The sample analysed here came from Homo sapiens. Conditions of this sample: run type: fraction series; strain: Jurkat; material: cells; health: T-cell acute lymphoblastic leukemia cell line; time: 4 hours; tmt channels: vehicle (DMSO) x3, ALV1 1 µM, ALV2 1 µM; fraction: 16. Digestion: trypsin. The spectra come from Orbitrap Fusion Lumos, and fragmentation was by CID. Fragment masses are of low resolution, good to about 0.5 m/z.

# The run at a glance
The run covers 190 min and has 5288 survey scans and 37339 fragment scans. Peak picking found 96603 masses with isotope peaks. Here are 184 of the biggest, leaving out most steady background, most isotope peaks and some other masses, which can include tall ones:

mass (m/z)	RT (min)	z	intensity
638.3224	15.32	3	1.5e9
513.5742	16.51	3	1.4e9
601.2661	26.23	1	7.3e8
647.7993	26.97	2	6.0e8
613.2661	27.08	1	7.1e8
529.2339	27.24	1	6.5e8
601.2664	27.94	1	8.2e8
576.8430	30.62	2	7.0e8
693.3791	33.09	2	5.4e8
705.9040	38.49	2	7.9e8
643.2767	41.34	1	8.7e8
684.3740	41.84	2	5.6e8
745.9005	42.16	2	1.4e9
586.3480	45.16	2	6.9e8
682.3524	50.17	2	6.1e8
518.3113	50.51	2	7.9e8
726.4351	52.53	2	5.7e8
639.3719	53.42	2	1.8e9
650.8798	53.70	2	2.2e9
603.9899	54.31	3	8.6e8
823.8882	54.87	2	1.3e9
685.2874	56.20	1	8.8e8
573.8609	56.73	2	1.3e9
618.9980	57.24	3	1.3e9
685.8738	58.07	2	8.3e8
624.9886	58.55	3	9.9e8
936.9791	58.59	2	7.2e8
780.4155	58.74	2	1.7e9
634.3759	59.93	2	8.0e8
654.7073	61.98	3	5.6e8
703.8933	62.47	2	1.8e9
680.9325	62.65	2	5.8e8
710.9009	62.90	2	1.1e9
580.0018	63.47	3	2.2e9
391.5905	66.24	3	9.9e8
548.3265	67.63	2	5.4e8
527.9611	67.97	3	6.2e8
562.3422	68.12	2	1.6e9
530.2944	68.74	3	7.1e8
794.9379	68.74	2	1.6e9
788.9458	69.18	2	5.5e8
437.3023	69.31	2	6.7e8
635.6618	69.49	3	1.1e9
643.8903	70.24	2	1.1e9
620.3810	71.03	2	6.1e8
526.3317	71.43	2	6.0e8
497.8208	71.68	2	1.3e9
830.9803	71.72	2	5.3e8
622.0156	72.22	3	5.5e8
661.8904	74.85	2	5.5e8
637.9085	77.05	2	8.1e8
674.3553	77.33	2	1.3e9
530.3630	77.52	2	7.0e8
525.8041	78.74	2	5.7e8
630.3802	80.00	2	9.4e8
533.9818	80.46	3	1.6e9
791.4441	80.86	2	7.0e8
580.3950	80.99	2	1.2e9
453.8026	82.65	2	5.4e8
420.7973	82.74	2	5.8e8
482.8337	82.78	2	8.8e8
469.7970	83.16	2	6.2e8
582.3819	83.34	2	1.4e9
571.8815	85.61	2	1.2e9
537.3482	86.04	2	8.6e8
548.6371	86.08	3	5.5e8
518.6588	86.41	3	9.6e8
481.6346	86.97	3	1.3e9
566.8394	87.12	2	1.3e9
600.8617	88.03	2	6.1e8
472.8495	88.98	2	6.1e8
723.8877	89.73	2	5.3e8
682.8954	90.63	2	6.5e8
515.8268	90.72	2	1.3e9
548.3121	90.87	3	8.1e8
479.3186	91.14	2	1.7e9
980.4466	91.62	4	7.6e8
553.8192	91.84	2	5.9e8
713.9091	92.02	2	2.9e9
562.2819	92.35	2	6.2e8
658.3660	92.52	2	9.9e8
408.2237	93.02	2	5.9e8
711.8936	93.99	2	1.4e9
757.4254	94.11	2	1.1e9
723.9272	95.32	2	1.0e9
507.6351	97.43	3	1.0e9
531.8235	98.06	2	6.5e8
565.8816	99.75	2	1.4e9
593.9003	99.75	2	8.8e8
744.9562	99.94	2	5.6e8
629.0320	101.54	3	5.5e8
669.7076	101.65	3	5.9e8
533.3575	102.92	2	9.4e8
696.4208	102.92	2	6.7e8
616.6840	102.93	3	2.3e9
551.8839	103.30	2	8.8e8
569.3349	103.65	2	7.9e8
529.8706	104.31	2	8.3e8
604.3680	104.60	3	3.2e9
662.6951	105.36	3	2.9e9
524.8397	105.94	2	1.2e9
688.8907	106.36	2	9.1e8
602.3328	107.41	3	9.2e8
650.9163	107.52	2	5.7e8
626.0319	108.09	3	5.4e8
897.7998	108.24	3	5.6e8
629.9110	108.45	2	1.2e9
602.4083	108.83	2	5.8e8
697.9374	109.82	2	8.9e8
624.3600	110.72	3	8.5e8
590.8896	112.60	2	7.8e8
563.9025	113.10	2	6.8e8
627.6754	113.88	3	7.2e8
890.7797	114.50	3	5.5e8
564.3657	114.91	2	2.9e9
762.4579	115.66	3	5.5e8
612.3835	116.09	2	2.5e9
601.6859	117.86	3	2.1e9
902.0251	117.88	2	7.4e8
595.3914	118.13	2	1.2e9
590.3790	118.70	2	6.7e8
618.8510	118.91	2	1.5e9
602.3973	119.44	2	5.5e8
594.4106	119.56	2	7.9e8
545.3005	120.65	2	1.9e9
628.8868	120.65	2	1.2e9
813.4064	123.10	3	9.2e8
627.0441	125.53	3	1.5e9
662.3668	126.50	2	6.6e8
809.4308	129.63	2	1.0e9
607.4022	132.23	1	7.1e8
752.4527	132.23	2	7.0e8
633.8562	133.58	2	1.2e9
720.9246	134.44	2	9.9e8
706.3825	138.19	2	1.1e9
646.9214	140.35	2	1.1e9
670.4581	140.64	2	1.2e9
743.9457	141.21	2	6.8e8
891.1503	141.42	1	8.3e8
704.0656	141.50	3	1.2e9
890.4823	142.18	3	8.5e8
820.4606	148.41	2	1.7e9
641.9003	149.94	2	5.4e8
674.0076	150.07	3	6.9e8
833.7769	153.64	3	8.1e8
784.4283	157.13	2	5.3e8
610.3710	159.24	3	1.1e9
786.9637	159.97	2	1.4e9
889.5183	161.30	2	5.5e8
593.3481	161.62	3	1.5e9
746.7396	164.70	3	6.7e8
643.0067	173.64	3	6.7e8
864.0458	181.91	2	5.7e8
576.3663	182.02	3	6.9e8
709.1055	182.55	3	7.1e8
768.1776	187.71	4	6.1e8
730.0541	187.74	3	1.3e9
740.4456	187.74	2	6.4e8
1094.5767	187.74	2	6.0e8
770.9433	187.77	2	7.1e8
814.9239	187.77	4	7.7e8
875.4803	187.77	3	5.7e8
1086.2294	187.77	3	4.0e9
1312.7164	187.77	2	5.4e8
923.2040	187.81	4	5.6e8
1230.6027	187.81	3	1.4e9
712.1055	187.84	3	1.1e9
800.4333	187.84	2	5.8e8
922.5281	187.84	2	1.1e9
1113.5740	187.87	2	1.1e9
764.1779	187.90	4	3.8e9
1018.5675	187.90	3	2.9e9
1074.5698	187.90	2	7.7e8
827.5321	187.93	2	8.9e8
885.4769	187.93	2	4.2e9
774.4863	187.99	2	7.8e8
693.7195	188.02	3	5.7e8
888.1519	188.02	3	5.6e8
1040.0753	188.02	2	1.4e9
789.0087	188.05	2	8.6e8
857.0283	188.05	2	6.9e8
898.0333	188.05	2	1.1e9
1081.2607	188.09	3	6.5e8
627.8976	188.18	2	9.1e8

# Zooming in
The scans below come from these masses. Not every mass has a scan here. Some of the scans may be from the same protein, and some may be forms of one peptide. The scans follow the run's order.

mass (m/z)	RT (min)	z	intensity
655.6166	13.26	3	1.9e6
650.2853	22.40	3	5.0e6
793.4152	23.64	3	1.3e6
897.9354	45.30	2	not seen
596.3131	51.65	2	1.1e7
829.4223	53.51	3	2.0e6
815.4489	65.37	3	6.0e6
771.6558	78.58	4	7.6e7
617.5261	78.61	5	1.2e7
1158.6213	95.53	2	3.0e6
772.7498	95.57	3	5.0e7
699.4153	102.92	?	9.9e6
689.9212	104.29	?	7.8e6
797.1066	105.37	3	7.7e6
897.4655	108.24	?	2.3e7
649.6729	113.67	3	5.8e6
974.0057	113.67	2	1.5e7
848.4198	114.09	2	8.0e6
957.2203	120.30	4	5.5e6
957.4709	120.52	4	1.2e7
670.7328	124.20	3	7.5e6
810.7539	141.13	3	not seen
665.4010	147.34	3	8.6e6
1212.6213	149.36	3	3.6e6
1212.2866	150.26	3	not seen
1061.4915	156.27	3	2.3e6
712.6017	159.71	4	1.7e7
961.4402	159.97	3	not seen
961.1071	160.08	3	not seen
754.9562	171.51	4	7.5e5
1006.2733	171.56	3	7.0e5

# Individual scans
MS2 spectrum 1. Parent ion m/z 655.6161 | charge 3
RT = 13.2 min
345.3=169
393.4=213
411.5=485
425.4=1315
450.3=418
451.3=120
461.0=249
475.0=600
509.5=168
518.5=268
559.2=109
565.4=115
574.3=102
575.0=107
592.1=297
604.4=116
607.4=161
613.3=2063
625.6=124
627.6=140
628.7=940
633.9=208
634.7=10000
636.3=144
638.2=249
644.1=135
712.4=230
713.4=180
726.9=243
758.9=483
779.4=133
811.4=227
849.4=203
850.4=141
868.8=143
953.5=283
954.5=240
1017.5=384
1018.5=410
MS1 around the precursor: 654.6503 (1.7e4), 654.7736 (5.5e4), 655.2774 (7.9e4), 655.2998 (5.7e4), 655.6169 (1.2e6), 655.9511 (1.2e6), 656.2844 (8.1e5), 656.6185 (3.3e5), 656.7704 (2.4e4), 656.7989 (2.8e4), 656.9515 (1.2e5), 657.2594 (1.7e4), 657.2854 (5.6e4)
Sequence: (tmt)-DM(ox)GYHVSMM(diox)ADSTSR
How sure: doubtful, 20%
Other contenders: (tmt)-DM(ox)GYHVSM(diox)MADSTSR - doubtful, 15%
Localization is not certain.
Protein: V-type proton ATPase catalytic subunit A (ATP6V1A, P38606), if the peptide is right
Fragment assignments (first sequence): b5²⁺ 425.4, b6²⁺ 475.0, y4 450.3, y9 1017.5, b7²⁺ 518.5, b4 712.4, b5 849.4, b5 isotope 850.4, y4 isotope 451.3

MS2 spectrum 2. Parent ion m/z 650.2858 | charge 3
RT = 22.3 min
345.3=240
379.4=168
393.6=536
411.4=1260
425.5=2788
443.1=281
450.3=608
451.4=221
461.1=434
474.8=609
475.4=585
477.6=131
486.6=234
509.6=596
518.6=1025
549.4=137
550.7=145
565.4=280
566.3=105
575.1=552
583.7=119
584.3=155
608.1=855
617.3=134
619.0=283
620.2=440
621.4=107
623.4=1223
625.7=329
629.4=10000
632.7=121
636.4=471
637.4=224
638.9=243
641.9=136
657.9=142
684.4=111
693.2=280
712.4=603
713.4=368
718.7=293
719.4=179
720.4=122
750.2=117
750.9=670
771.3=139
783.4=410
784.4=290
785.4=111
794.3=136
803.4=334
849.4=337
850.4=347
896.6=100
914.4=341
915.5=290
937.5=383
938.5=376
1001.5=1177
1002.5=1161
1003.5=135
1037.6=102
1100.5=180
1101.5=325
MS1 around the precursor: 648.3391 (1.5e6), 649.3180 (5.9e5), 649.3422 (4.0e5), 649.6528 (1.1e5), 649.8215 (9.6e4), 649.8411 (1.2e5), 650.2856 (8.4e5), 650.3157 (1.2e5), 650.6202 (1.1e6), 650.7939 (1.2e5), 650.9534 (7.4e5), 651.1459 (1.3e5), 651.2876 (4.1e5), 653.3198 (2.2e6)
Sequence: (tmt)-DM(ox)GYHVSMM(ox)ADSTSR
How sure: fairly confident, 95%
Protein: V-type proton ATPase catalytic subunit A (ATP6V1A, P38606)
Fragment assignments: b5²⁺ 425.5, y9 1001.5, b7²⁺ 518.6, b6²⁺ 474.8, y4 450.3, b4 712.4, y6 636.4, y7 783.4, y8 914.4, b5 849.4, y5 565.4, y6 isotope 637.4, y4 isotope 451.4, y10 1100.5, y5 isotope 566.3

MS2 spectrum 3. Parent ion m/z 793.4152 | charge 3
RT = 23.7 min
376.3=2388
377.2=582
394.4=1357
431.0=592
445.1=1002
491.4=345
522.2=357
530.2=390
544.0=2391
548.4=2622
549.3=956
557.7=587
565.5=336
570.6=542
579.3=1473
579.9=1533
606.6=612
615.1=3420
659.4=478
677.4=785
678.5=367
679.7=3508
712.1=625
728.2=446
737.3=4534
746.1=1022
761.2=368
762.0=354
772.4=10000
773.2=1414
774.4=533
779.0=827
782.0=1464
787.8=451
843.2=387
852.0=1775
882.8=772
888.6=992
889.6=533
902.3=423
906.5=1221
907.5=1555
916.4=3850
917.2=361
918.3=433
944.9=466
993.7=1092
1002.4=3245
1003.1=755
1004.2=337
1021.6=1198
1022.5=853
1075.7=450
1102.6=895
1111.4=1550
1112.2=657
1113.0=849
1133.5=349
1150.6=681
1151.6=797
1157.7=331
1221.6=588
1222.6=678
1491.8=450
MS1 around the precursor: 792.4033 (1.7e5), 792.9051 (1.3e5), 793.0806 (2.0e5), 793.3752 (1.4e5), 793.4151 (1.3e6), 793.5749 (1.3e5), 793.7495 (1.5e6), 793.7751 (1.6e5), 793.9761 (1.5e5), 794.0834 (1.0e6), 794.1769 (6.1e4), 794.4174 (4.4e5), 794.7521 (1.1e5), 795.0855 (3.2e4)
Sequence: (tmt)-K(tmt)AETPTAAEDDNEGDK(tmt)
How sure: confident, 99%
Protein: Eukaryotic translation initiation factor 5B (EIF5B, O60841)
Fragment assignments: b10²⁺ 737.3, b13²⁺ 916.4, b9²⁺ 679.7, b8²⁺ 615.1, b15²⁺ 1002.4, y3 548.4, b6²⁺ 544.0, y1 376.3, b7²⁺ 579.3, b3²⁺ 394.4, y6 906.5, y7 1021.6, y12²⁺ 746.1, b4²⁺ 445.1, b4 888.6, y3 isotope 549.3, y7 isotope 1022.5, y4 677.4, y8 1150.6, y9 1221.6, y1 isotope 377.2, y5-NH3 774.4, y4-H2O 659.4, y4 isotope 678.5, y8-NH3 1133.5, y2 491.4, b7 1157.7

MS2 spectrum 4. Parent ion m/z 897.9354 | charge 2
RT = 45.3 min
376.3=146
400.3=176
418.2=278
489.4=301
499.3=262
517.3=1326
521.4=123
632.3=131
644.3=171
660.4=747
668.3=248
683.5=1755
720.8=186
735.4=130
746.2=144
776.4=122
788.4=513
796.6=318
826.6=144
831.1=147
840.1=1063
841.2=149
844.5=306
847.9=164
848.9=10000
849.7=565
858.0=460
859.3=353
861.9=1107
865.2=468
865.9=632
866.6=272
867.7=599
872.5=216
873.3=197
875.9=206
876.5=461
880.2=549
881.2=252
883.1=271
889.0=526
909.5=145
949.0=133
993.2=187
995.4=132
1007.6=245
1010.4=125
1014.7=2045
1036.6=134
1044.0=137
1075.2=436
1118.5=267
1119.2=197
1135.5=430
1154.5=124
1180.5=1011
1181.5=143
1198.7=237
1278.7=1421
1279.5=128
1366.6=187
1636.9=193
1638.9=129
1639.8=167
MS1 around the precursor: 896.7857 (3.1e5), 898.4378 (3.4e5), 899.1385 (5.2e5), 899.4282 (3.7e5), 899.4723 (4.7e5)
Sequence: (tmt)-TSVPS(ph)PEQPQPYR
How sure: confident, 99%
Protein: DENN domain-containing protein 1A (DENND1A, Q8TEH3)
Fragment assignments: parent-H3PO4²⁺ 848.9, y8 1014.7, b5-H3PO4 683.5, y10 1278.7, b3 517.3, y10-H3PO4 1180.5, y5 660.4, parent-H2O²⁺ 889.0, y6 788.4, b8 1135.5, a3 489.4, b8-NH3 1118.5, b3-H2O 499.3, b7 1007.6, y12-H3PO4 1366.6, b7-H3PO4 909.5, y10-H3PO4 isotope 1181.5

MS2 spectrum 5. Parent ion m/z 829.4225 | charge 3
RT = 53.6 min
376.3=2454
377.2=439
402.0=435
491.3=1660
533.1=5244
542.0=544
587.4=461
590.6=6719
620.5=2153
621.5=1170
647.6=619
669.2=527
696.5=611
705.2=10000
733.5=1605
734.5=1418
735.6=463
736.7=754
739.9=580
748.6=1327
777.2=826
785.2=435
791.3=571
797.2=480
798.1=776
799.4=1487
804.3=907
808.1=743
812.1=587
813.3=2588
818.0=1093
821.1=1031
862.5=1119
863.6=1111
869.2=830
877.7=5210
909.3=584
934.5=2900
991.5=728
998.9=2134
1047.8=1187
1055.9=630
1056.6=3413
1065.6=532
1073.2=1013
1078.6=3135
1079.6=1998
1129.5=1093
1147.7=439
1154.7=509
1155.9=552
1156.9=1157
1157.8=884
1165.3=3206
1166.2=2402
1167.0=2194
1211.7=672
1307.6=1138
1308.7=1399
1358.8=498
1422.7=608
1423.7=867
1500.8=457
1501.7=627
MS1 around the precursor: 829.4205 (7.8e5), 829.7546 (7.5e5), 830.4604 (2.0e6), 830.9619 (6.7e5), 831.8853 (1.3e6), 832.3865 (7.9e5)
Sequence: (tmt)-K(tmt)QSFDDNDSEELEDK(tmt)
How sure: confident, 99%
Protein: Eukaryotic translation initiation factor 5B (EIF5B, O60841)
Fragment assignments: b8²⁺ 705.2, b6²⁺ 590.6, b5²⁺ 533.1, b11²⁺ 877.7, y7 1078.6, b12²⁺ 934.5, b10²⁺ 813.3, y1 376.3, y3 620.5, b13²⁺ 998.9, y7 isotope 1079.6, y2 491.3, y4 733.5, b9²⁺ 748.6, y3 isotope 621.5, y9 1307.6, y5 862.5, y6 991.5, b14²⁺ 1055.9, b7²⁺ 647.6, y10 1422.7, b1 587.4, y1 isotope 377.2, b3²⁺ 402.0

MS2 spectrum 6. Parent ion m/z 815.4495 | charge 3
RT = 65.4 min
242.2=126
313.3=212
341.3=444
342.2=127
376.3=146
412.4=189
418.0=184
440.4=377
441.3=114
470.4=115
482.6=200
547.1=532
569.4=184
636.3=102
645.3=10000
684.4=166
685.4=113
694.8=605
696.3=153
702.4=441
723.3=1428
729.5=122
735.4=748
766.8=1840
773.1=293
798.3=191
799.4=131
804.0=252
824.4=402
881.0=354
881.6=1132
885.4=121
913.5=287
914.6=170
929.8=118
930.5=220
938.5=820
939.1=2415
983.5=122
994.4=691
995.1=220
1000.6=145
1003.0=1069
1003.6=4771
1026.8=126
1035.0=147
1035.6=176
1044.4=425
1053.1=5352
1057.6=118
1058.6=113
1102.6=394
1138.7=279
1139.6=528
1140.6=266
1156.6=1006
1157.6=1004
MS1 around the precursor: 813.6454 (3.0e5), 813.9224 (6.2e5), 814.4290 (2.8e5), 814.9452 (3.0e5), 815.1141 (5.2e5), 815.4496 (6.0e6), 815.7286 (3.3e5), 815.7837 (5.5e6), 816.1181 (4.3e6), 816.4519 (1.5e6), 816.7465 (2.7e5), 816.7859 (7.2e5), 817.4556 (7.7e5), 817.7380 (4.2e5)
Sequence: GALVVEDNDSGVPVEETK(tmt)K(tmt)
How sure: confident, 99%
Protein: Pseudouridylate synthase 7 homolog (PUS7, Q96PZ0)
Fragment assignments: y7²⁺ 645.3, y10²⁺ 766.8, y9²⁺ 723.3, y14²⁺ 1003.0, b12 1156.6, y13²⁺ 938.5, y16³⁺ 735.4, y8²⁺ 694.8, y5²⁺ 547.1, b12-NH3 1139.6, b4 341.3, y15³⁺ 702.4, y11²⁺ 824.4, y16²⁺ 1102.6, b5 440.4, y12²⁺ 881.0, y17³⁺ 773.1, b9 913.5, b12-H2O 1138.7, b12-NH3 isotope 1140.6, a4 313.3, b9 isotope 914.6, b5 isotope 441.3

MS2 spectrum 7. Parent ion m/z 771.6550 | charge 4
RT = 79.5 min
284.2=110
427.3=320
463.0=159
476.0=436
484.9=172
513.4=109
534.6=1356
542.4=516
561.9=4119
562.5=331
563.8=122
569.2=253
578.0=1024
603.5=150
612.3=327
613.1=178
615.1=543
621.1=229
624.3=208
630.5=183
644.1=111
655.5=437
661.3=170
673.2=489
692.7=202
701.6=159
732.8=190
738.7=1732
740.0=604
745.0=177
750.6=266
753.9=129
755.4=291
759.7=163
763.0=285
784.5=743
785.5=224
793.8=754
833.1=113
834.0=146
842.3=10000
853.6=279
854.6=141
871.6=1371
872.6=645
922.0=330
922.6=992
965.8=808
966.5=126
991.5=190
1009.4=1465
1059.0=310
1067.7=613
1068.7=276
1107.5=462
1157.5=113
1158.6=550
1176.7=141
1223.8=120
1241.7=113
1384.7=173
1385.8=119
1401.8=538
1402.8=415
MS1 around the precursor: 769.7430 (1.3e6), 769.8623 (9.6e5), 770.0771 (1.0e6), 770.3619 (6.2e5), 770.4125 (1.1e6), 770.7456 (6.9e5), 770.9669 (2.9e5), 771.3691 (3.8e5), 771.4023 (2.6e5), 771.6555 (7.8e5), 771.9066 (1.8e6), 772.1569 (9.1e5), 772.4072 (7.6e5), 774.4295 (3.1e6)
Sequence: (tmt)-QAILESPVSSC(cam)PPELANHPDAQHK(tmt)
How sure: confident, 99%
Protein: Probable ATP-dependent RNA helicase DDX23 (DDX23, Q9BUQ8)
Fragment assignments: y13²⁺ 842.3, y13³⁺ 561.9, y18³⁺ 738.7, y16²⁺ 1009.4, b6 871.6, b8²⁺ 534.6, b9²⁺ 578.0, y15²⁺ 965.8, b5 784.5, b6 isotope 872.6, b8 1067.7, y8-NH3 1158.6, b11 1401.8, b3 542.4, b4 655.5, b11 isotope 1402.8, y14²⁺ 922.0, b6-H2O 853.6, b8 isotope 1068.7, b5 isotope 785.5, b6-H2O isotope 854.6

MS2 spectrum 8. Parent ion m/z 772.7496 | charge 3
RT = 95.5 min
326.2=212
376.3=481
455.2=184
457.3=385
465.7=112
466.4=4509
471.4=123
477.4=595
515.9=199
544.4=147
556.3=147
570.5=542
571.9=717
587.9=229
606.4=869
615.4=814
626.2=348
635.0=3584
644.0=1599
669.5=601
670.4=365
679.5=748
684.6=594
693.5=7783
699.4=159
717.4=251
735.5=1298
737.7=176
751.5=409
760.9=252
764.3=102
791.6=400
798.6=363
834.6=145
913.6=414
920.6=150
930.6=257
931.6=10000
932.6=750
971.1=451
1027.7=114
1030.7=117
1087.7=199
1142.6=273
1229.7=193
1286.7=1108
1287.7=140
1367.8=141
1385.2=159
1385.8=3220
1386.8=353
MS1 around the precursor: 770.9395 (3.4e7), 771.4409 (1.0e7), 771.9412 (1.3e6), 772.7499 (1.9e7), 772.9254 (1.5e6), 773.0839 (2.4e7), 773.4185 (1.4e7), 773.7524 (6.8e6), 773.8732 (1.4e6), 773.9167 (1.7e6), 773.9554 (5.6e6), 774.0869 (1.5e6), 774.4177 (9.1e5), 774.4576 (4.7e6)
Sequence: (tmt)-GALVVEDNDSGVPVEETK(tmt)
How sure: confident, 99%
Protein: Pseudouridylate synthase 7 homolog (PUS7, Q96PZ0)
Fragment assignments: y6 931.6, b12²⁺ 693.5, y6²⁺ 466.4, b11-H2O²⁺ 635.0, b12 1385.8, b11²⁺ 644.0, y4 735.5, b11 1286.7, y3 606.4, b10²⁺ 615.4, y6 isotope 932.6, b9²⁺ 571.9, b5 669.5, y2 477.4, b12-H2O²⁺ 684.6, b4 570.5, y1 376.3, b14²⁺ 791.6, b6 798.6, b9 1142.6, y4-H2O 717.4, y9²⁺ 587.9, y8 1087.7, b10 1229.7, y5 834.6, b11 isotope 1287.7, b3 471.4, y7 1030.7, b8 1027.7

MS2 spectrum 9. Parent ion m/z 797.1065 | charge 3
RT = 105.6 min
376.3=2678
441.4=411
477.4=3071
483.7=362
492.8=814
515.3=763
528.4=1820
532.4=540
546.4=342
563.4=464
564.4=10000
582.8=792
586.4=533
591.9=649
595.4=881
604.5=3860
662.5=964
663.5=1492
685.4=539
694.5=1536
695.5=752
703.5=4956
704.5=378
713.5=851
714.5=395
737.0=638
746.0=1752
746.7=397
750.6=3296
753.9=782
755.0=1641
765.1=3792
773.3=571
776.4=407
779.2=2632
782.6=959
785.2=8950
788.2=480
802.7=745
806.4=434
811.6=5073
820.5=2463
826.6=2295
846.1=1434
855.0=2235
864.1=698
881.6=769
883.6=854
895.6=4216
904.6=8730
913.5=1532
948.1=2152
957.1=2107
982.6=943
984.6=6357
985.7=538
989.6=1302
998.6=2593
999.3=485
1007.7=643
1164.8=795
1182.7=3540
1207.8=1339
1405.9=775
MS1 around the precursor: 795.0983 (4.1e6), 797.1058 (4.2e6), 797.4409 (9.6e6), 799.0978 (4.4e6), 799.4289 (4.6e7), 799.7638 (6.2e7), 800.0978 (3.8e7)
Sequence: (tmt)-PSTPTLGTPTPQTMSVSTK(tmt)
How sure: confident, 99%
Protein: Transcription initiation factor TFIID subunit 9 (TAF9, Q16594)
Fragment assignments: y3 564.4, b16-H2O²⁺ 904.6, b8 984.6, b14-H2O²⁺ 811.6, y11²⁺ 703.5, y9²⁺ 604.5, b10 1182.7, y5 750.6, y2 477.4, y1 376.3, b18-H2O²⁺ 998.6, b14²⁺ 820.5, b6 826.6, b15-H2O²⁺ 855.0, b17-H2O²⁺ 948.1, b17²⁺ 957.1, b13²⁺ 755.0, y11-H2O²⁺ 694.5, b16²⁺ 913.5, y4 663.5, y9 1207.8, y13²⁺ 782.6, y7 982.6, y9-H2O²⁺ or b4-NH3 595.4, b7 883.6, b5 713.5, b8²⁺ 492.8, b10-H2O 1164.8, y12²⁺ 753.9, y11 1405.9, y6 881.6, b3 515.3, b15²⁺ 864.1, b10²⁺ 591.9, b18²⁺ 1007.7, b9-H2O²⁺ 532.4, b8 isotope 985.7, y6²⁺ 441.4, b5 isotope 714.5, y3-H2O 546.4

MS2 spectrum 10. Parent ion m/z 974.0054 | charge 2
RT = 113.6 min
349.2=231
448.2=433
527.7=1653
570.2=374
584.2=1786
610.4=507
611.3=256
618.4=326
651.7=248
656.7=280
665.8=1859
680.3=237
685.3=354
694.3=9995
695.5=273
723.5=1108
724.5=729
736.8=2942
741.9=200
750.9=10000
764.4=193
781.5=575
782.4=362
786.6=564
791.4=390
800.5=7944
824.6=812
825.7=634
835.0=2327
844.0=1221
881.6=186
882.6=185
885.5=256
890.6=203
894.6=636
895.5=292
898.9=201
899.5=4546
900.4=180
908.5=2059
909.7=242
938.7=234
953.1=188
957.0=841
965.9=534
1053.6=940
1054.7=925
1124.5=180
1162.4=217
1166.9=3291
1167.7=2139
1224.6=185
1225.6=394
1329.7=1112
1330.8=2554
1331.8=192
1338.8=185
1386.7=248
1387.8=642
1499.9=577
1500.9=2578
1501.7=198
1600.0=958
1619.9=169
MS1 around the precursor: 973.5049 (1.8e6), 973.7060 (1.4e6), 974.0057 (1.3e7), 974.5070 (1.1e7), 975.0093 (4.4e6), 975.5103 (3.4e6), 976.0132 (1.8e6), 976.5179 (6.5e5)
Sequence: (tmt)-VGSHITGGDIYGIVSEN
How sure: confident, 99%
Protein: V-type proton ATPase catalytic subunit A (ATP6V1A, P38606)
Fragment assignments: b12²⁺ 694.3, b10 1166.9, b10 isotope 1167.7, b11²⁺ 665.8, b10²⁺ 584.2, b9²⁺ 527.7, b11 1329.7, b5 723.5, b9 1053.6, b6 824.6, y8 894.6, b13 1499.9, y7 781.5, b4 610.4, y4 448.2, y7 isotope 782.4, y6 618.4, y8 isotope 895.5, b4 isotope 611.3, b12 1386.7, b8 938.7, y3 349.2, y7-NH3 764.4, b7 881.6, y12 1224.6

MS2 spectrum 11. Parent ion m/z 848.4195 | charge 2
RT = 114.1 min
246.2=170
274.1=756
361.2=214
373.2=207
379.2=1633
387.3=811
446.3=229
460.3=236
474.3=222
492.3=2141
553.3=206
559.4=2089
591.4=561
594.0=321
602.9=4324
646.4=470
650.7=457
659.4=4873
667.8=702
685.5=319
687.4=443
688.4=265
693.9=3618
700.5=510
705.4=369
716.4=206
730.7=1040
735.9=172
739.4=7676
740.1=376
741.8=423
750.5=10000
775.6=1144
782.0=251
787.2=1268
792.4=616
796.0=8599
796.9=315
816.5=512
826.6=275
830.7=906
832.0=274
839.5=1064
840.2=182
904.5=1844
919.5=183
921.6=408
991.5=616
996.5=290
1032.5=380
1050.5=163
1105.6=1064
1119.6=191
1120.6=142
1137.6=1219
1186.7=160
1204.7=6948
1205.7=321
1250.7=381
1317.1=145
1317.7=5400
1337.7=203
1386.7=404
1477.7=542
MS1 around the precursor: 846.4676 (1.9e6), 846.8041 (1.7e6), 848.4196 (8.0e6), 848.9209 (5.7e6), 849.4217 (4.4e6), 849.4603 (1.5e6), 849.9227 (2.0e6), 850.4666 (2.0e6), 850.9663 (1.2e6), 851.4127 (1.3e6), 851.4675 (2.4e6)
Sequence: (tmt)-ETVSEESNVLC(cam)LS
How sure: confident, 99%
Protein: Elongation factor 2 (EEF2, P13639)
Fragment assignments: b9 1204.7, b10 1317.7, y4 492.3, b3 559.4, b6 904.5, y3 379.2, y10 1137.6, b5 775.6, parent-H2O²⁺ 839.5, b8 1105.6, y7 792.4, b7 991.5, y5 591.4, b11 1477.7, b4 646.4, y6-H2O 687.4, y8 921.6, y9-H2O 1032.5, y6 705.4, b9 isotope 1205.7, b2 460.3, y4-H2O 474.3, y3-H2O 361.2, y12 1337.7, y10-H2O 1119.6, y9 1050.5, b9-H2O 1186.7

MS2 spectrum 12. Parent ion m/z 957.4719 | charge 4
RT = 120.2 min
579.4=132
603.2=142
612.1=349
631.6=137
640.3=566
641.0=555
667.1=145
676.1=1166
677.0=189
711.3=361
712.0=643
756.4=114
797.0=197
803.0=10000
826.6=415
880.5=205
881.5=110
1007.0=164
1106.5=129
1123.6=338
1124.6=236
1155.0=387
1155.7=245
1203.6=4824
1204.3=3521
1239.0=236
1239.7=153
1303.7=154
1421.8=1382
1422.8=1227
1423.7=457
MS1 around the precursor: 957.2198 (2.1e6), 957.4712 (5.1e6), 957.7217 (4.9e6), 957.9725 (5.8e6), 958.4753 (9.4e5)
Sequence: (tmt)-GYEWDAGDVGAAPPGAAPAPGIFSSQPGHTPHPAASR via the M+1 peak
How sure: tentative, 55%
Protein: Apoptosis regulator Bcl-2 (BCL2, P10415), if the peptide is right
Fragment assignments: y25²⁺ 1203.6, b12 1421.8, b12 isotope 1422.8, b11²⁺ 676.1, y26³⁺ 826.6, y24²⁺ 1155.0, b9²⁺ 612.1, b8 1123.6, y26²⁺ 1239.0, b8 isotope 1124.6, b5 880.5, b3 579.4, b5 isotope 881.5

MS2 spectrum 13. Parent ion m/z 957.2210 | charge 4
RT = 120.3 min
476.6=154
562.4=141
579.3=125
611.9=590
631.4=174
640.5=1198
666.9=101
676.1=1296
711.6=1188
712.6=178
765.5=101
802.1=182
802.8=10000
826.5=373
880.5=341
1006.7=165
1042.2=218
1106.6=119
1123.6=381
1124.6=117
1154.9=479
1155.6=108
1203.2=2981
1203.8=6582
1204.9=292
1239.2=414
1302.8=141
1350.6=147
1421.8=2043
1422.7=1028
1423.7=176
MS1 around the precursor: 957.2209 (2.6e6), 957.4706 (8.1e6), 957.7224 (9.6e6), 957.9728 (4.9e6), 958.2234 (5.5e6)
Sequence: (tmt)-GYEWDAGDVGAAPPGAAPAPGIFSSQPGHTPHPAASR
How sure: fairly confident, 90%
Protein: Apoptosis regulator Bcl-2 (BCL2, P10415)
Fragment assignments: y25³⁺ 802.8, y25²⁺ 1203.2, b12 1421.8, b11²⁺ 676.1, b10²⁺ 640.5, b12²⁺ 711.6, b12 isotope 1422.7, b9²⁺ 611.9, y24²⁺ 1154.9, b8 1123.6, y26³⁺ 826.5, b5 880.5, y21²⁺ 1042.2, b8 isotope 1124.6, b4 765.5

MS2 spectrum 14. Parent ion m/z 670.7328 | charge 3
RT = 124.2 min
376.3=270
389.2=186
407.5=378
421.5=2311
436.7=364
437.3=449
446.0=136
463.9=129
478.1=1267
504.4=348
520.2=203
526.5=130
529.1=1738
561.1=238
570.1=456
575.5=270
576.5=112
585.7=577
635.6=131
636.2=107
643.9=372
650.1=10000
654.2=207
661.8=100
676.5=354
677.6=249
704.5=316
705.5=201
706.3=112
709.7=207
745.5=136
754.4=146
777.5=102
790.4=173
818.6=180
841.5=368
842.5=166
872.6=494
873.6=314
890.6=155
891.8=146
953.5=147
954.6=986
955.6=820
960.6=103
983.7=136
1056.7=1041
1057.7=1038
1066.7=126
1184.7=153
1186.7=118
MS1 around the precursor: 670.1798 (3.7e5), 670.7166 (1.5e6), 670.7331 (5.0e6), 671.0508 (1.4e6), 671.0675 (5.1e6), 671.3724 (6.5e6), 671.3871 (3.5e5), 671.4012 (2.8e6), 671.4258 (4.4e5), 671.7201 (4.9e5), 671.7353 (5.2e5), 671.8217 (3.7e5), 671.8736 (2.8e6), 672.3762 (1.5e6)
Sequence: (tmt)-M(ox)ITIHLPSPVTAQK(tmt)
How sure: confident, 99%
Protein: Elongation factor 2 (EEF2, P13639)
Fragment assignments: b5²⁺ 421.5, y8²⁺ 529.1, b6²⁺ 478.1, y8 1056.7, b6 954.6, y6 872.6, b8²⁺ 570.1, b5 841.5, y4 676.5, y2 504.4, b4 704.5, y6 isotope 873.6, y3 575.5, y1 376.3, y10²⁺ 654.2, b5 isotope 842.5, y3 isotope 576.5

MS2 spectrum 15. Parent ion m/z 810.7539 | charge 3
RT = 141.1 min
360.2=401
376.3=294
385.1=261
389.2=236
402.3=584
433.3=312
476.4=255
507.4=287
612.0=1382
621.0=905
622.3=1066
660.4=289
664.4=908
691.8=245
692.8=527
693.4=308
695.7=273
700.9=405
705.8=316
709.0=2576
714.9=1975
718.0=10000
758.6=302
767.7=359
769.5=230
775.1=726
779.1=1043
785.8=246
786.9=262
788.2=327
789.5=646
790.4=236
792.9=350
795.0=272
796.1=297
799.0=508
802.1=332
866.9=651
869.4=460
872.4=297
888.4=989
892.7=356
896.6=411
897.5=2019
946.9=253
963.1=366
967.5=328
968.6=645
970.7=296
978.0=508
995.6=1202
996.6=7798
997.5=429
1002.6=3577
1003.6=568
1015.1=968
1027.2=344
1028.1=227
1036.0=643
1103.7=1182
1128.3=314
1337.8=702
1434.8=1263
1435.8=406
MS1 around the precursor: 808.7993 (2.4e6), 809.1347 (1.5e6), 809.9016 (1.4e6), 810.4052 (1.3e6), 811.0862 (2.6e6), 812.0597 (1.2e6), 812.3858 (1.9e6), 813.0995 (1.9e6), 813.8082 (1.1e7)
Sequence: no peptide assigned

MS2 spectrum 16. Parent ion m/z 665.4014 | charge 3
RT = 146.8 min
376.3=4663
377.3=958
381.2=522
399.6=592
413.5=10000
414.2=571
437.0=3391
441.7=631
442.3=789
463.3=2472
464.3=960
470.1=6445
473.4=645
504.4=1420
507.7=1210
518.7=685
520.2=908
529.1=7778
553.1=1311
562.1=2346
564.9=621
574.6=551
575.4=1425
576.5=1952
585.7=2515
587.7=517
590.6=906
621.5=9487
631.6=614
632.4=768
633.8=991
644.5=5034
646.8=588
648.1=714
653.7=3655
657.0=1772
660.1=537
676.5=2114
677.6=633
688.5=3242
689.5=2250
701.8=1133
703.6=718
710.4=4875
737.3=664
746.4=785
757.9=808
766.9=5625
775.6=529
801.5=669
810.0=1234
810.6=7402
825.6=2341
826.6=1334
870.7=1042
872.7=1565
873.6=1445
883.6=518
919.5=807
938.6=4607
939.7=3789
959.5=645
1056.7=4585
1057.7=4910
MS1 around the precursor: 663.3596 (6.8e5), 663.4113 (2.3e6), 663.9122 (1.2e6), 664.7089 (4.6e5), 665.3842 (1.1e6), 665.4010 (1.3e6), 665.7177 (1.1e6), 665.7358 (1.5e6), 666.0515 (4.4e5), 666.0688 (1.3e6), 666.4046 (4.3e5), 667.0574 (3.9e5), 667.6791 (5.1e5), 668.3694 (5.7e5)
Relative to scan 14, the neutral mass is about 15.99 Da lighter. Shared peaks include scan 14's y1, y2, y4, y6, y8 and y8²⁺. Shifted by that mass, divided by the ion's charge: that scan's b4 to 688.5, b5 to 825.6, b5²⁺ to 413.5, b6 to 938.6, b6²⁺ to 470.1.
Sequence: (tmt)-MITIHLPSPVTAQK(tmt)
How sure: confident, 99%
Protein: Elongation factor 2 (EEF2, P13639)
Fragment assignments: b5²⁺ 413.5, y8²⁺ 529.1, b6²⁺ 470.1, y11²⁺ or b11²⁺ 710.4, y1 376.3, b6 938.6, y8 1056.7, b4 688.5, y9²⁺ 585.7, b8²⁺ 562.1, b5 825.6, y4 676.5, y9-H2O²⁺ 576.5, y6 872.7, y3 or b3 575.4, y2 504.4, b5 isotope 826.6, b8-H2O²⁺ 553.1, b13²⁺ 810.0, y12³⁺ 507.7, y1 isotope 377.3, y7 959.5, y4 isotope 677.6, b10²⁺ 660.1, y5 775.6

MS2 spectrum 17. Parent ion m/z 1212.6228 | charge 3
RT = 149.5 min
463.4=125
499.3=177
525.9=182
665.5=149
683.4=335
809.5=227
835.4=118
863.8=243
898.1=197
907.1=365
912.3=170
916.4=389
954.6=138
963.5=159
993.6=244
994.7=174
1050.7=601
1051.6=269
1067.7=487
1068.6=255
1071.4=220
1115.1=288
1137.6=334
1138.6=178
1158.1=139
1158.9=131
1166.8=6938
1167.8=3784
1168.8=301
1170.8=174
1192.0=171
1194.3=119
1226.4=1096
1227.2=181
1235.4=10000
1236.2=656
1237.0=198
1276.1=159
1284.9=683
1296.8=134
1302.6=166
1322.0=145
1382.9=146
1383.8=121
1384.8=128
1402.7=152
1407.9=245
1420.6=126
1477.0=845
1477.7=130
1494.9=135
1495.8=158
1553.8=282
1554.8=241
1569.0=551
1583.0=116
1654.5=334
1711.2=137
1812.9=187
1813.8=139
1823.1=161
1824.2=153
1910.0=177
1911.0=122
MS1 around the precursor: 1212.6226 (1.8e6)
Sequence: (tmt)-VGLPSPSSLVPGSSSQLSGN(deam)GNSGTSGPSGSTTSK(tmt) via the M+1 peak
How sure: leaning, 75%
Other contenders: (tmt)-VGLPSPSSLVPGSSSQLSGNGN(deam)SGTSGPSGSTTSK(tmt) via the M+1 peak - doubtful, 15%
Protein: Integrator complex subunit 12 (INTS12, Q96CB8)
Fragment assignments (first sequence): y25²⁺ 1235.4, b10 1166.8, b10 isotope 1167.8, y25-H2O²⁺ or y25-NH3²⁺ 1226.4, y30²⁺ or b31-H2O²⁺ 1477.0, y9 1050.7, y32²⁺ 1569.0, b9 1067.7, y18²⁺ 907.1, b5 683.4, y10 1137.6, y15 1553.8, y9 isotope 1051.6, b9 isotope 1068.6, b13 1407.9, y8 993.6, y17²⁺ 863.8, y15 isotope 1554.8, y6 809.5, y21²⁺ 1071.4, y18 1812.9, y10 isotope 1138.6, b18 1910.0, y8 isotope 994.7, b17 1823.1, b17 isotope 1824.2, y18 isotope 1813.8, b18 isotope 1911.0

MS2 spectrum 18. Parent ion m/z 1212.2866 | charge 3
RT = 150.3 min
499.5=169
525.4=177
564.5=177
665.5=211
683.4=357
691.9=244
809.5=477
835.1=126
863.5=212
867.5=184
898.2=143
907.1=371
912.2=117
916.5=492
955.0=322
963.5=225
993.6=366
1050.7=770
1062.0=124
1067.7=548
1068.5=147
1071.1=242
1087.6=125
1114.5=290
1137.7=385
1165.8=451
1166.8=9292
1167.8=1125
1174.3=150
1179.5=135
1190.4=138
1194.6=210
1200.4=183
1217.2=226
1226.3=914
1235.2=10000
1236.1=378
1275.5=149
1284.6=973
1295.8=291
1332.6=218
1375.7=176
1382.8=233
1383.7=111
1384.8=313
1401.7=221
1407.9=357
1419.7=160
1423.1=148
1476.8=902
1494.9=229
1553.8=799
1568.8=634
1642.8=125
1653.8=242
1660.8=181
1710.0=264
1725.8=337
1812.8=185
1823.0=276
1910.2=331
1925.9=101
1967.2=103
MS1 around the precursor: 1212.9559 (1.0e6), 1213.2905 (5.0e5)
Sequence: (tmt)-VGLPSPSSLVPGSSSQLSGN(deam)GNSGTSGPSGSTTSK(tmt)
How sure: fairly confident, 90%
Other contenders: (tmt)-VGLPSPSSLVPGSSSQLSGNGN(deam)SGTSGPSGSTTSK(tmt) - doubtful, 5%
Localization is not certain.
Protein: Integrator complex subunit 12 (INTS12, Q96CB8)
Fragment assignments (first sequence): y25²⁺ 1235.2, b10 1166.8, b10 isotope 1167.8, y26²⁺ 1284.6, y25-H2O²⁺ 1226.3, y15 1553.8, y9 1050.7, y32²⁺ 1568.8, b9 1067.7, y6 809.5, y10 1137.7, y18²⁺ 907.1, y8 993.6, b5 683.4, b13 1407.9, y17 1725.8, b18 1910.2, y28²⁺ 1384.8, y12 1295.8, y22²⁺ 1114.5, b17 1823.0, b16 1710.0, y13²⁺ 691.9, y21²⁺ 1071.1, y34²⁺ 1653.8, y13 1382.8, b14 1494.9, y19²⁺ 963.5, y17²⁺ 863.5, b9 isotope 1068.5, y13 isotope 1383.7, b19 1967.2, y19 1925.9

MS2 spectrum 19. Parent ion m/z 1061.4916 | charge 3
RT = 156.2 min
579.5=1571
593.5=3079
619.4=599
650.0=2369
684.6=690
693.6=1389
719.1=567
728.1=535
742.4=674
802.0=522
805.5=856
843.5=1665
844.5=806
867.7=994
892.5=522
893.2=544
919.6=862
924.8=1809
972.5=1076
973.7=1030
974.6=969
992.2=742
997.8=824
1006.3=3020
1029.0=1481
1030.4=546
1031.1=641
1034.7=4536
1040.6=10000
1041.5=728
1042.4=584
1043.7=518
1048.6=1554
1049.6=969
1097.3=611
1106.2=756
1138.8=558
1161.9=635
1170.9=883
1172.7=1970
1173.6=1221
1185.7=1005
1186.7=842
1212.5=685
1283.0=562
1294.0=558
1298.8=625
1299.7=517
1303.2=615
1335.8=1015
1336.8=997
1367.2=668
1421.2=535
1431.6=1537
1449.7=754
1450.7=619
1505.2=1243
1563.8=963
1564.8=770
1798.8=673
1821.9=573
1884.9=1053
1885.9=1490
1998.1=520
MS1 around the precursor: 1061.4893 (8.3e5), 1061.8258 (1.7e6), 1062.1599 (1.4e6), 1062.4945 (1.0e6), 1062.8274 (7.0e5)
Sequence: (tmt)-LFEGENEHLSSM(ox)NNYLSETYQEFR
How sure: confident, 99%
Protein: Ras GTPase-activating-like protein IQGAP2 (IQGAP2, Q13576)
Fragment assignments: b8²⁺ 593.5, b15²⁺ 1006.3, b9²⁺ 650.0, y9 1172.7, b14²⁺ 924.8, y6 843.5, y4 579.5, b7 1048.6, b22²⁺ or y11-H2O 1431.6, y15 isotope 1885.9, b10²⁺ 693.6, b23²⁺ 1505.2, y9 isotope 1173.6, y7 972.5, y15 1884.9, y10 1335.8, b8 1185.7, y10 isotope 1336.8, b13²⁺ 867.7, b7 isotope 1049.6, y12 1563.8, b18²⁺ 1170.9, b6 919.6, b5 805.5, b8 isotope 1186.7, y6 isotope 844.5, y12 isotope 1564.8, b17²⁺ 1106.2, y11 1449.7, y5 742.4, b9 1298.8, y11 isotope 1450.7, b3 619.4, y16 1998.1, b9 isotope 1299.7

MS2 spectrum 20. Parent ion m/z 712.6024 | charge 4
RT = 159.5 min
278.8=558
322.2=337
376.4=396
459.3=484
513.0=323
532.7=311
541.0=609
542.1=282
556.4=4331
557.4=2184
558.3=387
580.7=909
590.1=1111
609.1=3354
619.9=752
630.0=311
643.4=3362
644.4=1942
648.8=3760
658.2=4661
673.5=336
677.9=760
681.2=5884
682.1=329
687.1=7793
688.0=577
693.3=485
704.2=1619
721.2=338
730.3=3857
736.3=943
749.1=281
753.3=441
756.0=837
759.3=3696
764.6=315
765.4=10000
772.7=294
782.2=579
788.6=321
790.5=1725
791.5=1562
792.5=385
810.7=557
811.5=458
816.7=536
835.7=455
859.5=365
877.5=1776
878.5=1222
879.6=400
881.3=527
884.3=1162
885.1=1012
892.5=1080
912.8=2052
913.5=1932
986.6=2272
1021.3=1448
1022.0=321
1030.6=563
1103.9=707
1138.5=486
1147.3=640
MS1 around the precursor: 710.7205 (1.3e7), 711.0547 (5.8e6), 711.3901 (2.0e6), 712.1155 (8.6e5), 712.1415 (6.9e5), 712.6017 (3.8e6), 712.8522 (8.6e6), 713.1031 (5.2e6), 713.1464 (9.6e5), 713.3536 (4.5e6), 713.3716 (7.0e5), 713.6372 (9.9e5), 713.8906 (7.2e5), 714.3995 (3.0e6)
Sequence: (tmt)-FHSPQHPPEEFGFGFSFSPGGGIR
How sure: fairly confident, 90%
Protein: HCLS1-associated protein X-1 (HAX1, O00165)
Fragment assignments: b16³⁺ 687.1, y6 556.4, y7 643.4, b14³⁺ 609.1, b14²⁺ 912.8, y9 877.5, y8 790.5, y9 isotope 878.5, b13²⁺ 884.3, b13³⁺ 590.1, y6²⁺ 278.8, y5 459.3, y9-H2O 859.5, y7²⁺ 322.2

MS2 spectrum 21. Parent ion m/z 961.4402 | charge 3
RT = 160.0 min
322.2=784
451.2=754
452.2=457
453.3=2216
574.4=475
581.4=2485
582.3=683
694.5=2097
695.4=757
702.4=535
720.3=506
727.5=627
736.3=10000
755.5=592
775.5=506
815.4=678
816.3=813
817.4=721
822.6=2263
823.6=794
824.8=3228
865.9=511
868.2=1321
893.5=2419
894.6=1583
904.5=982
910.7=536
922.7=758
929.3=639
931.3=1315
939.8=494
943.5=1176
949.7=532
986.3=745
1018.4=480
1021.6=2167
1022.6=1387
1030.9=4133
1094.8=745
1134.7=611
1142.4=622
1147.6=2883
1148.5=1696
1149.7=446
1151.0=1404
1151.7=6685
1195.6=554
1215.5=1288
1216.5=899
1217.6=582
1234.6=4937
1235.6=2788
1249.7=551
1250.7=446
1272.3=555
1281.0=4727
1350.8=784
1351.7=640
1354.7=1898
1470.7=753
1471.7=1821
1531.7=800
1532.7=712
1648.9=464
Sequence: (tmt)-ADDDEENESPAETDLQAQLQMFR via the M+1 peak
How sure: leaning, 75%
Other contenders: (tmt)-ADDDEEN(deam)ESPAETDLQAQLQMFR - doubtful, 15%; (tmt)-ADDDEENESPAETDLQ(deam)AQLQMFR - doubtful, 5%
A deamidated peptide is hard to tell from a heavier isotope of the unmodified one.
Protein: F-box only protein 9 (FBXO9, Q9UK97)
Fragment assignments (first sequence): b9 1234.6, b21²⁺ 1281.0, b17²⁺ 1030.9, y14²⁺ 824.8, b8 1147.6, b9 isotope 1235.6, y4 581.4, y7 893.5, y6 822.6, y3 453.3, y8 1021.6, y5 694.5, b8 isotope 1148.5, y7 isotope 894.6, b19²⁺ 1151.0, y8 isotope 1022.6, y15²⁺ 868.2, b15²⁺ 931.3, b20²⁺ 1215.5, b6 904.5, b12 1531.7, y6 isotope 823.6, y11 1350.8, y2 322.2, y5 isotope 695.4, b18²⁺ 1094.8, b12 isotope 1532.7, y4 isotope 582.3, y11 isotope 1351.7, y9 1134.7, y10 1249.7, b5 775.5, b7 1018.4, y10 isotope 1250.7

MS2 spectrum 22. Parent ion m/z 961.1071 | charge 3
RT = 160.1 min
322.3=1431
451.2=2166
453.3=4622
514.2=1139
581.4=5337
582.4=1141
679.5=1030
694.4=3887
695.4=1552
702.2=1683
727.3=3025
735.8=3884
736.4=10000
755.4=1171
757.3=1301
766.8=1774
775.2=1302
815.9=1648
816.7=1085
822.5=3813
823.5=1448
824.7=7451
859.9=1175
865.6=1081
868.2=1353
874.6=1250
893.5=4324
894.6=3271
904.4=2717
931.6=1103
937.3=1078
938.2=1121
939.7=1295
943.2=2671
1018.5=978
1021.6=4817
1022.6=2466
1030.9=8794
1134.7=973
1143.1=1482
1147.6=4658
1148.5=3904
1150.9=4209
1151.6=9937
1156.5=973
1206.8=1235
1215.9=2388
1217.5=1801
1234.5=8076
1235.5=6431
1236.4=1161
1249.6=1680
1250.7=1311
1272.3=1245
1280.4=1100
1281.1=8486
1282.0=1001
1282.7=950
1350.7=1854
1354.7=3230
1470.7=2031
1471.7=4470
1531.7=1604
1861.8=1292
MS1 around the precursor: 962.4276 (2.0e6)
Sequence: (tmt)-ADDDEENESPAETDLQAQLQMFR
How sure: confident, 99%
Protein: F-box only protein 9 (FBXO9, Q9UK97)
Fragment assignments: b17²⁺ 1030.9, b9 1234.5, y14²⁺ 824.7, b9 isotope 1235.5, y4 581.4, y8 1021.6, b8 1147.6, y3 453.3, y7 893.5, b19²⁺ 1150.9, b8 isotope 1148.5, y5 694.4, y6 822.5, b6 904.4, y8 isotope 1022.6, y11 1350.7, b9-NH3 1217.5, b12²⁺ or y13-H2O²⁺ 766.8, b11²⁺ 702.2, y10 1249.6, b12 1531.7, y5 isotope 695.4, y6 isotope 823.5, y2 322.3, y15²⁺ 868.2, y10 isotope 1250.7, b5-H2O or b12-H2O²⁺ 757.3, b14²⁺ 874.6, y4 isotope 582.4, b21²⁺ 1280.4, b14-H2O²⁺ 865.6, b7 1018.5, y9 1134.7

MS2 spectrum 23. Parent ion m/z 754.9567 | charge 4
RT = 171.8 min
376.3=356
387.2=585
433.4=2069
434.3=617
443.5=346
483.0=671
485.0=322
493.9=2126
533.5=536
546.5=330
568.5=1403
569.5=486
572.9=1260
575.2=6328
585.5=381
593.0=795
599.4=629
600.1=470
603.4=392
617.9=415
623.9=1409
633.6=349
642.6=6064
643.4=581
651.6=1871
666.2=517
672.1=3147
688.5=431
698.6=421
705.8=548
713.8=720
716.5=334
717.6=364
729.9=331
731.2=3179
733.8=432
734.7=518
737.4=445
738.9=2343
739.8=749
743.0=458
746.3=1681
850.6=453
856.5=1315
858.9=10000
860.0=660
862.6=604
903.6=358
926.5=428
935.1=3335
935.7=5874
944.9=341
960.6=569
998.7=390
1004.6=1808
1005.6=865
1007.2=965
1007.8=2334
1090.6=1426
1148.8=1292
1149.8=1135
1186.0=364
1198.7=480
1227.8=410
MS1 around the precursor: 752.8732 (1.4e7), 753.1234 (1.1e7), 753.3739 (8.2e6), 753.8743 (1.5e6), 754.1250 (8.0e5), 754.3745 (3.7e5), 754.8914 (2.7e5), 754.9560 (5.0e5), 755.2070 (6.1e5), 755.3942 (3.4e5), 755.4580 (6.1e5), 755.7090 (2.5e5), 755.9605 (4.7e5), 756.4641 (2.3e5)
Sequence: (tmt)-IGSNNSTTPTVPLK(tmt)PPPPLTLGK(tmt)
How sure: fairly confident, 90%
Protein: Integrator complex subunit 12 (INTS12, Q96CB8)
Fragment assignments: y12²⁺ 858.9, y9²⁺ 575.2, b11-H2O²⁺ 642.6, b14²⁺ 935.1, y15³⁺ 672.1, y2 433.4, b11²⁺ 651.6, b8 1004.6, y9 1148.8, y12³⁺ 572.9, y9 isotope 1149.8, y15²⁺ 1007.2, b8 isotope 1005.6, y2 isotope 434.3, b7 903.6, y1 376.3, y3 546.5

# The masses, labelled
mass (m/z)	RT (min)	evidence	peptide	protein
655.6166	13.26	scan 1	(tmt)-DM(ox)GYHVSMM(diox)ADSTSR (only a guess)	ATP6V1A, if the peptide is right
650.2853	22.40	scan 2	(tmt)-DM(ox)GYHVSMM(ox)ADSTSR	ATP6V1A
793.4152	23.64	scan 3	(tmt)-K(tmt)AETPTAAEDDNEGDK(tmt)	EIF5B
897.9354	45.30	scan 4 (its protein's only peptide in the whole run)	(tmt)-TSVPS(ph)PEQPQPYR	DENND1A (rests on one peptide)
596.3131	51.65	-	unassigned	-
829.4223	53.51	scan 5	(tmt)-K(tmt)QSFDDNDSEELEDK(tmt)	EIF5B
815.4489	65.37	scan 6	GALVVEDNDSGVPVEETK(tmt)K(tmt)	PUS7
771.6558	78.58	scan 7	(tmt)-QAILESPVSSC(cam)PPELANHPDAQHK(tmt)	DDX23
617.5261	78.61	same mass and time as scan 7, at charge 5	(tmt)-QAILESPVSSC(cam)PPELANHPDAQHK(tmt)	DDX23
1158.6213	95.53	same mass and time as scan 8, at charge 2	(tmt)-GALVVEDNDSGVPVEETK(tmt)	PUS7
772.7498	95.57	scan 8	(tmt)-GALVVEDNDSGVPVEETK(tmt)	PUS7
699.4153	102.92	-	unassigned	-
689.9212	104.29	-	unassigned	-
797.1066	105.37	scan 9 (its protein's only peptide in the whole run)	(tmt)-PSTPTLGTPTPQTMSVSTK(tmt)	TAF9 (rests on one peptide)
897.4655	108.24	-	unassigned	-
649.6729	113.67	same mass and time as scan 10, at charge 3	(tmt)-VGSHITGGDIYGIVSEN	ATP6V1A
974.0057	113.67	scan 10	(tmt)-VGSHITGGDIYGIVSEN	ATP6V1A
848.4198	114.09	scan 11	(tmt)-ETVSEESNVLC(cam)LS	EEF2
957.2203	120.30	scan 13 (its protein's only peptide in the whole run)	(tmt)-GYEWDAGDVGAAPPGAAPAPGIFSSQPGHTPHPAASR	BCL2 (rests on one peptide)
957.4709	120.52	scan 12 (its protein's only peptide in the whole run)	(tmt)-GYEWDAGDVGAAPPGAAPAPGIFSSQPGHTPHPAASR via the M+1 peak (uncertain)	BCL2, if the peptide is right (rests on one peptide)
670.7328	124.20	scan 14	(tmt)-M(ox)ITIHLPSPVTAQK(tmt)	EEF2
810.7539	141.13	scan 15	unassigned	-
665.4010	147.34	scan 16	(tmt)-MITIHLPSPVTAQK(tmt)	EEF2
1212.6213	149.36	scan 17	(tmt)-VGLPSPSSLVPGSSSQLSGN(deam)GNSGTSGPSGSTTSK(tmt) via the M+1 peak (uncertain)	INTS12
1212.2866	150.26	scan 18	(tmt)-VGLPSPSSLVPGSSSQLSGN(deam)GNSGTSGPSGSTTSK(tmt) (site uncertain)	INTS12
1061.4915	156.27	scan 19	(tmt)-LFEGENEHLSSM(ox)NNYLSETYQEFR	IQGAP2
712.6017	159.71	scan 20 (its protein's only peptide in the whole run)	(tmt)-FHSPQHPPEEFGFGFSFSPGGGIR	HAX1 (rests on one peptide)
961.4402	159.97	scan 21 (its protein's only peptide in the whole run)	(tmt)-ADDDEENESPAETDLQAQLQMFR via the M+1 peak (uncertain)	FBXO9 (rests on one peptide)
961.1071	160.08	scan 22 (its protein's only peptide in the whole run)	(tmt)-ADDDEENESPAETDLQAQLQMFR	FBXO9 (rests on one peptide)
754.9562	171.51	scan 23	(tmt)-IGSNNSTTPTVPLK(tmt)PPPPLTLGK(tmt)	INTS12
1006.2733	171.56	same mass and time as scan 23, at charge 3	(tmt)-IGSNNSTTPTVPLK(tmt)PPPPLTLGK(tmt)	INTS12

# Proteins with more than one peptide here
- Scans 2 and 10: 2 peptides of V-type proton ATPase catalytic subunit A (ATP6V1A, P38606). These scans cover residues 143-159 and 339-353 of its 617 residues. Scan 1 may belong here too.
- Scans 3 and 5: 2 peptides of Eukaryotic translation initiation factor 5B (EIF5B, O60841). These scans cover residues 105-119 and 298-313 of its 1220 residues.
- Scans 6 and 8: 2 peptides of Pseudouridylate synthase 7 homolog (PUS7, Q96PZ0). These scans cover residues 14-32 of its 661 residues.
- Scans 11, 14 and 16: 2 peptides of Elongation factor 2 (EEF2, P13639). These scans cover residues 353-366 and 581-593 of its 858 residues.
- Scans 17, 18 and 23: 2 peptides of Integrator complex subunit 12 (INTS12, Q96CB8). These scans cover residues 348-370 and 385-419 of its 462 residues.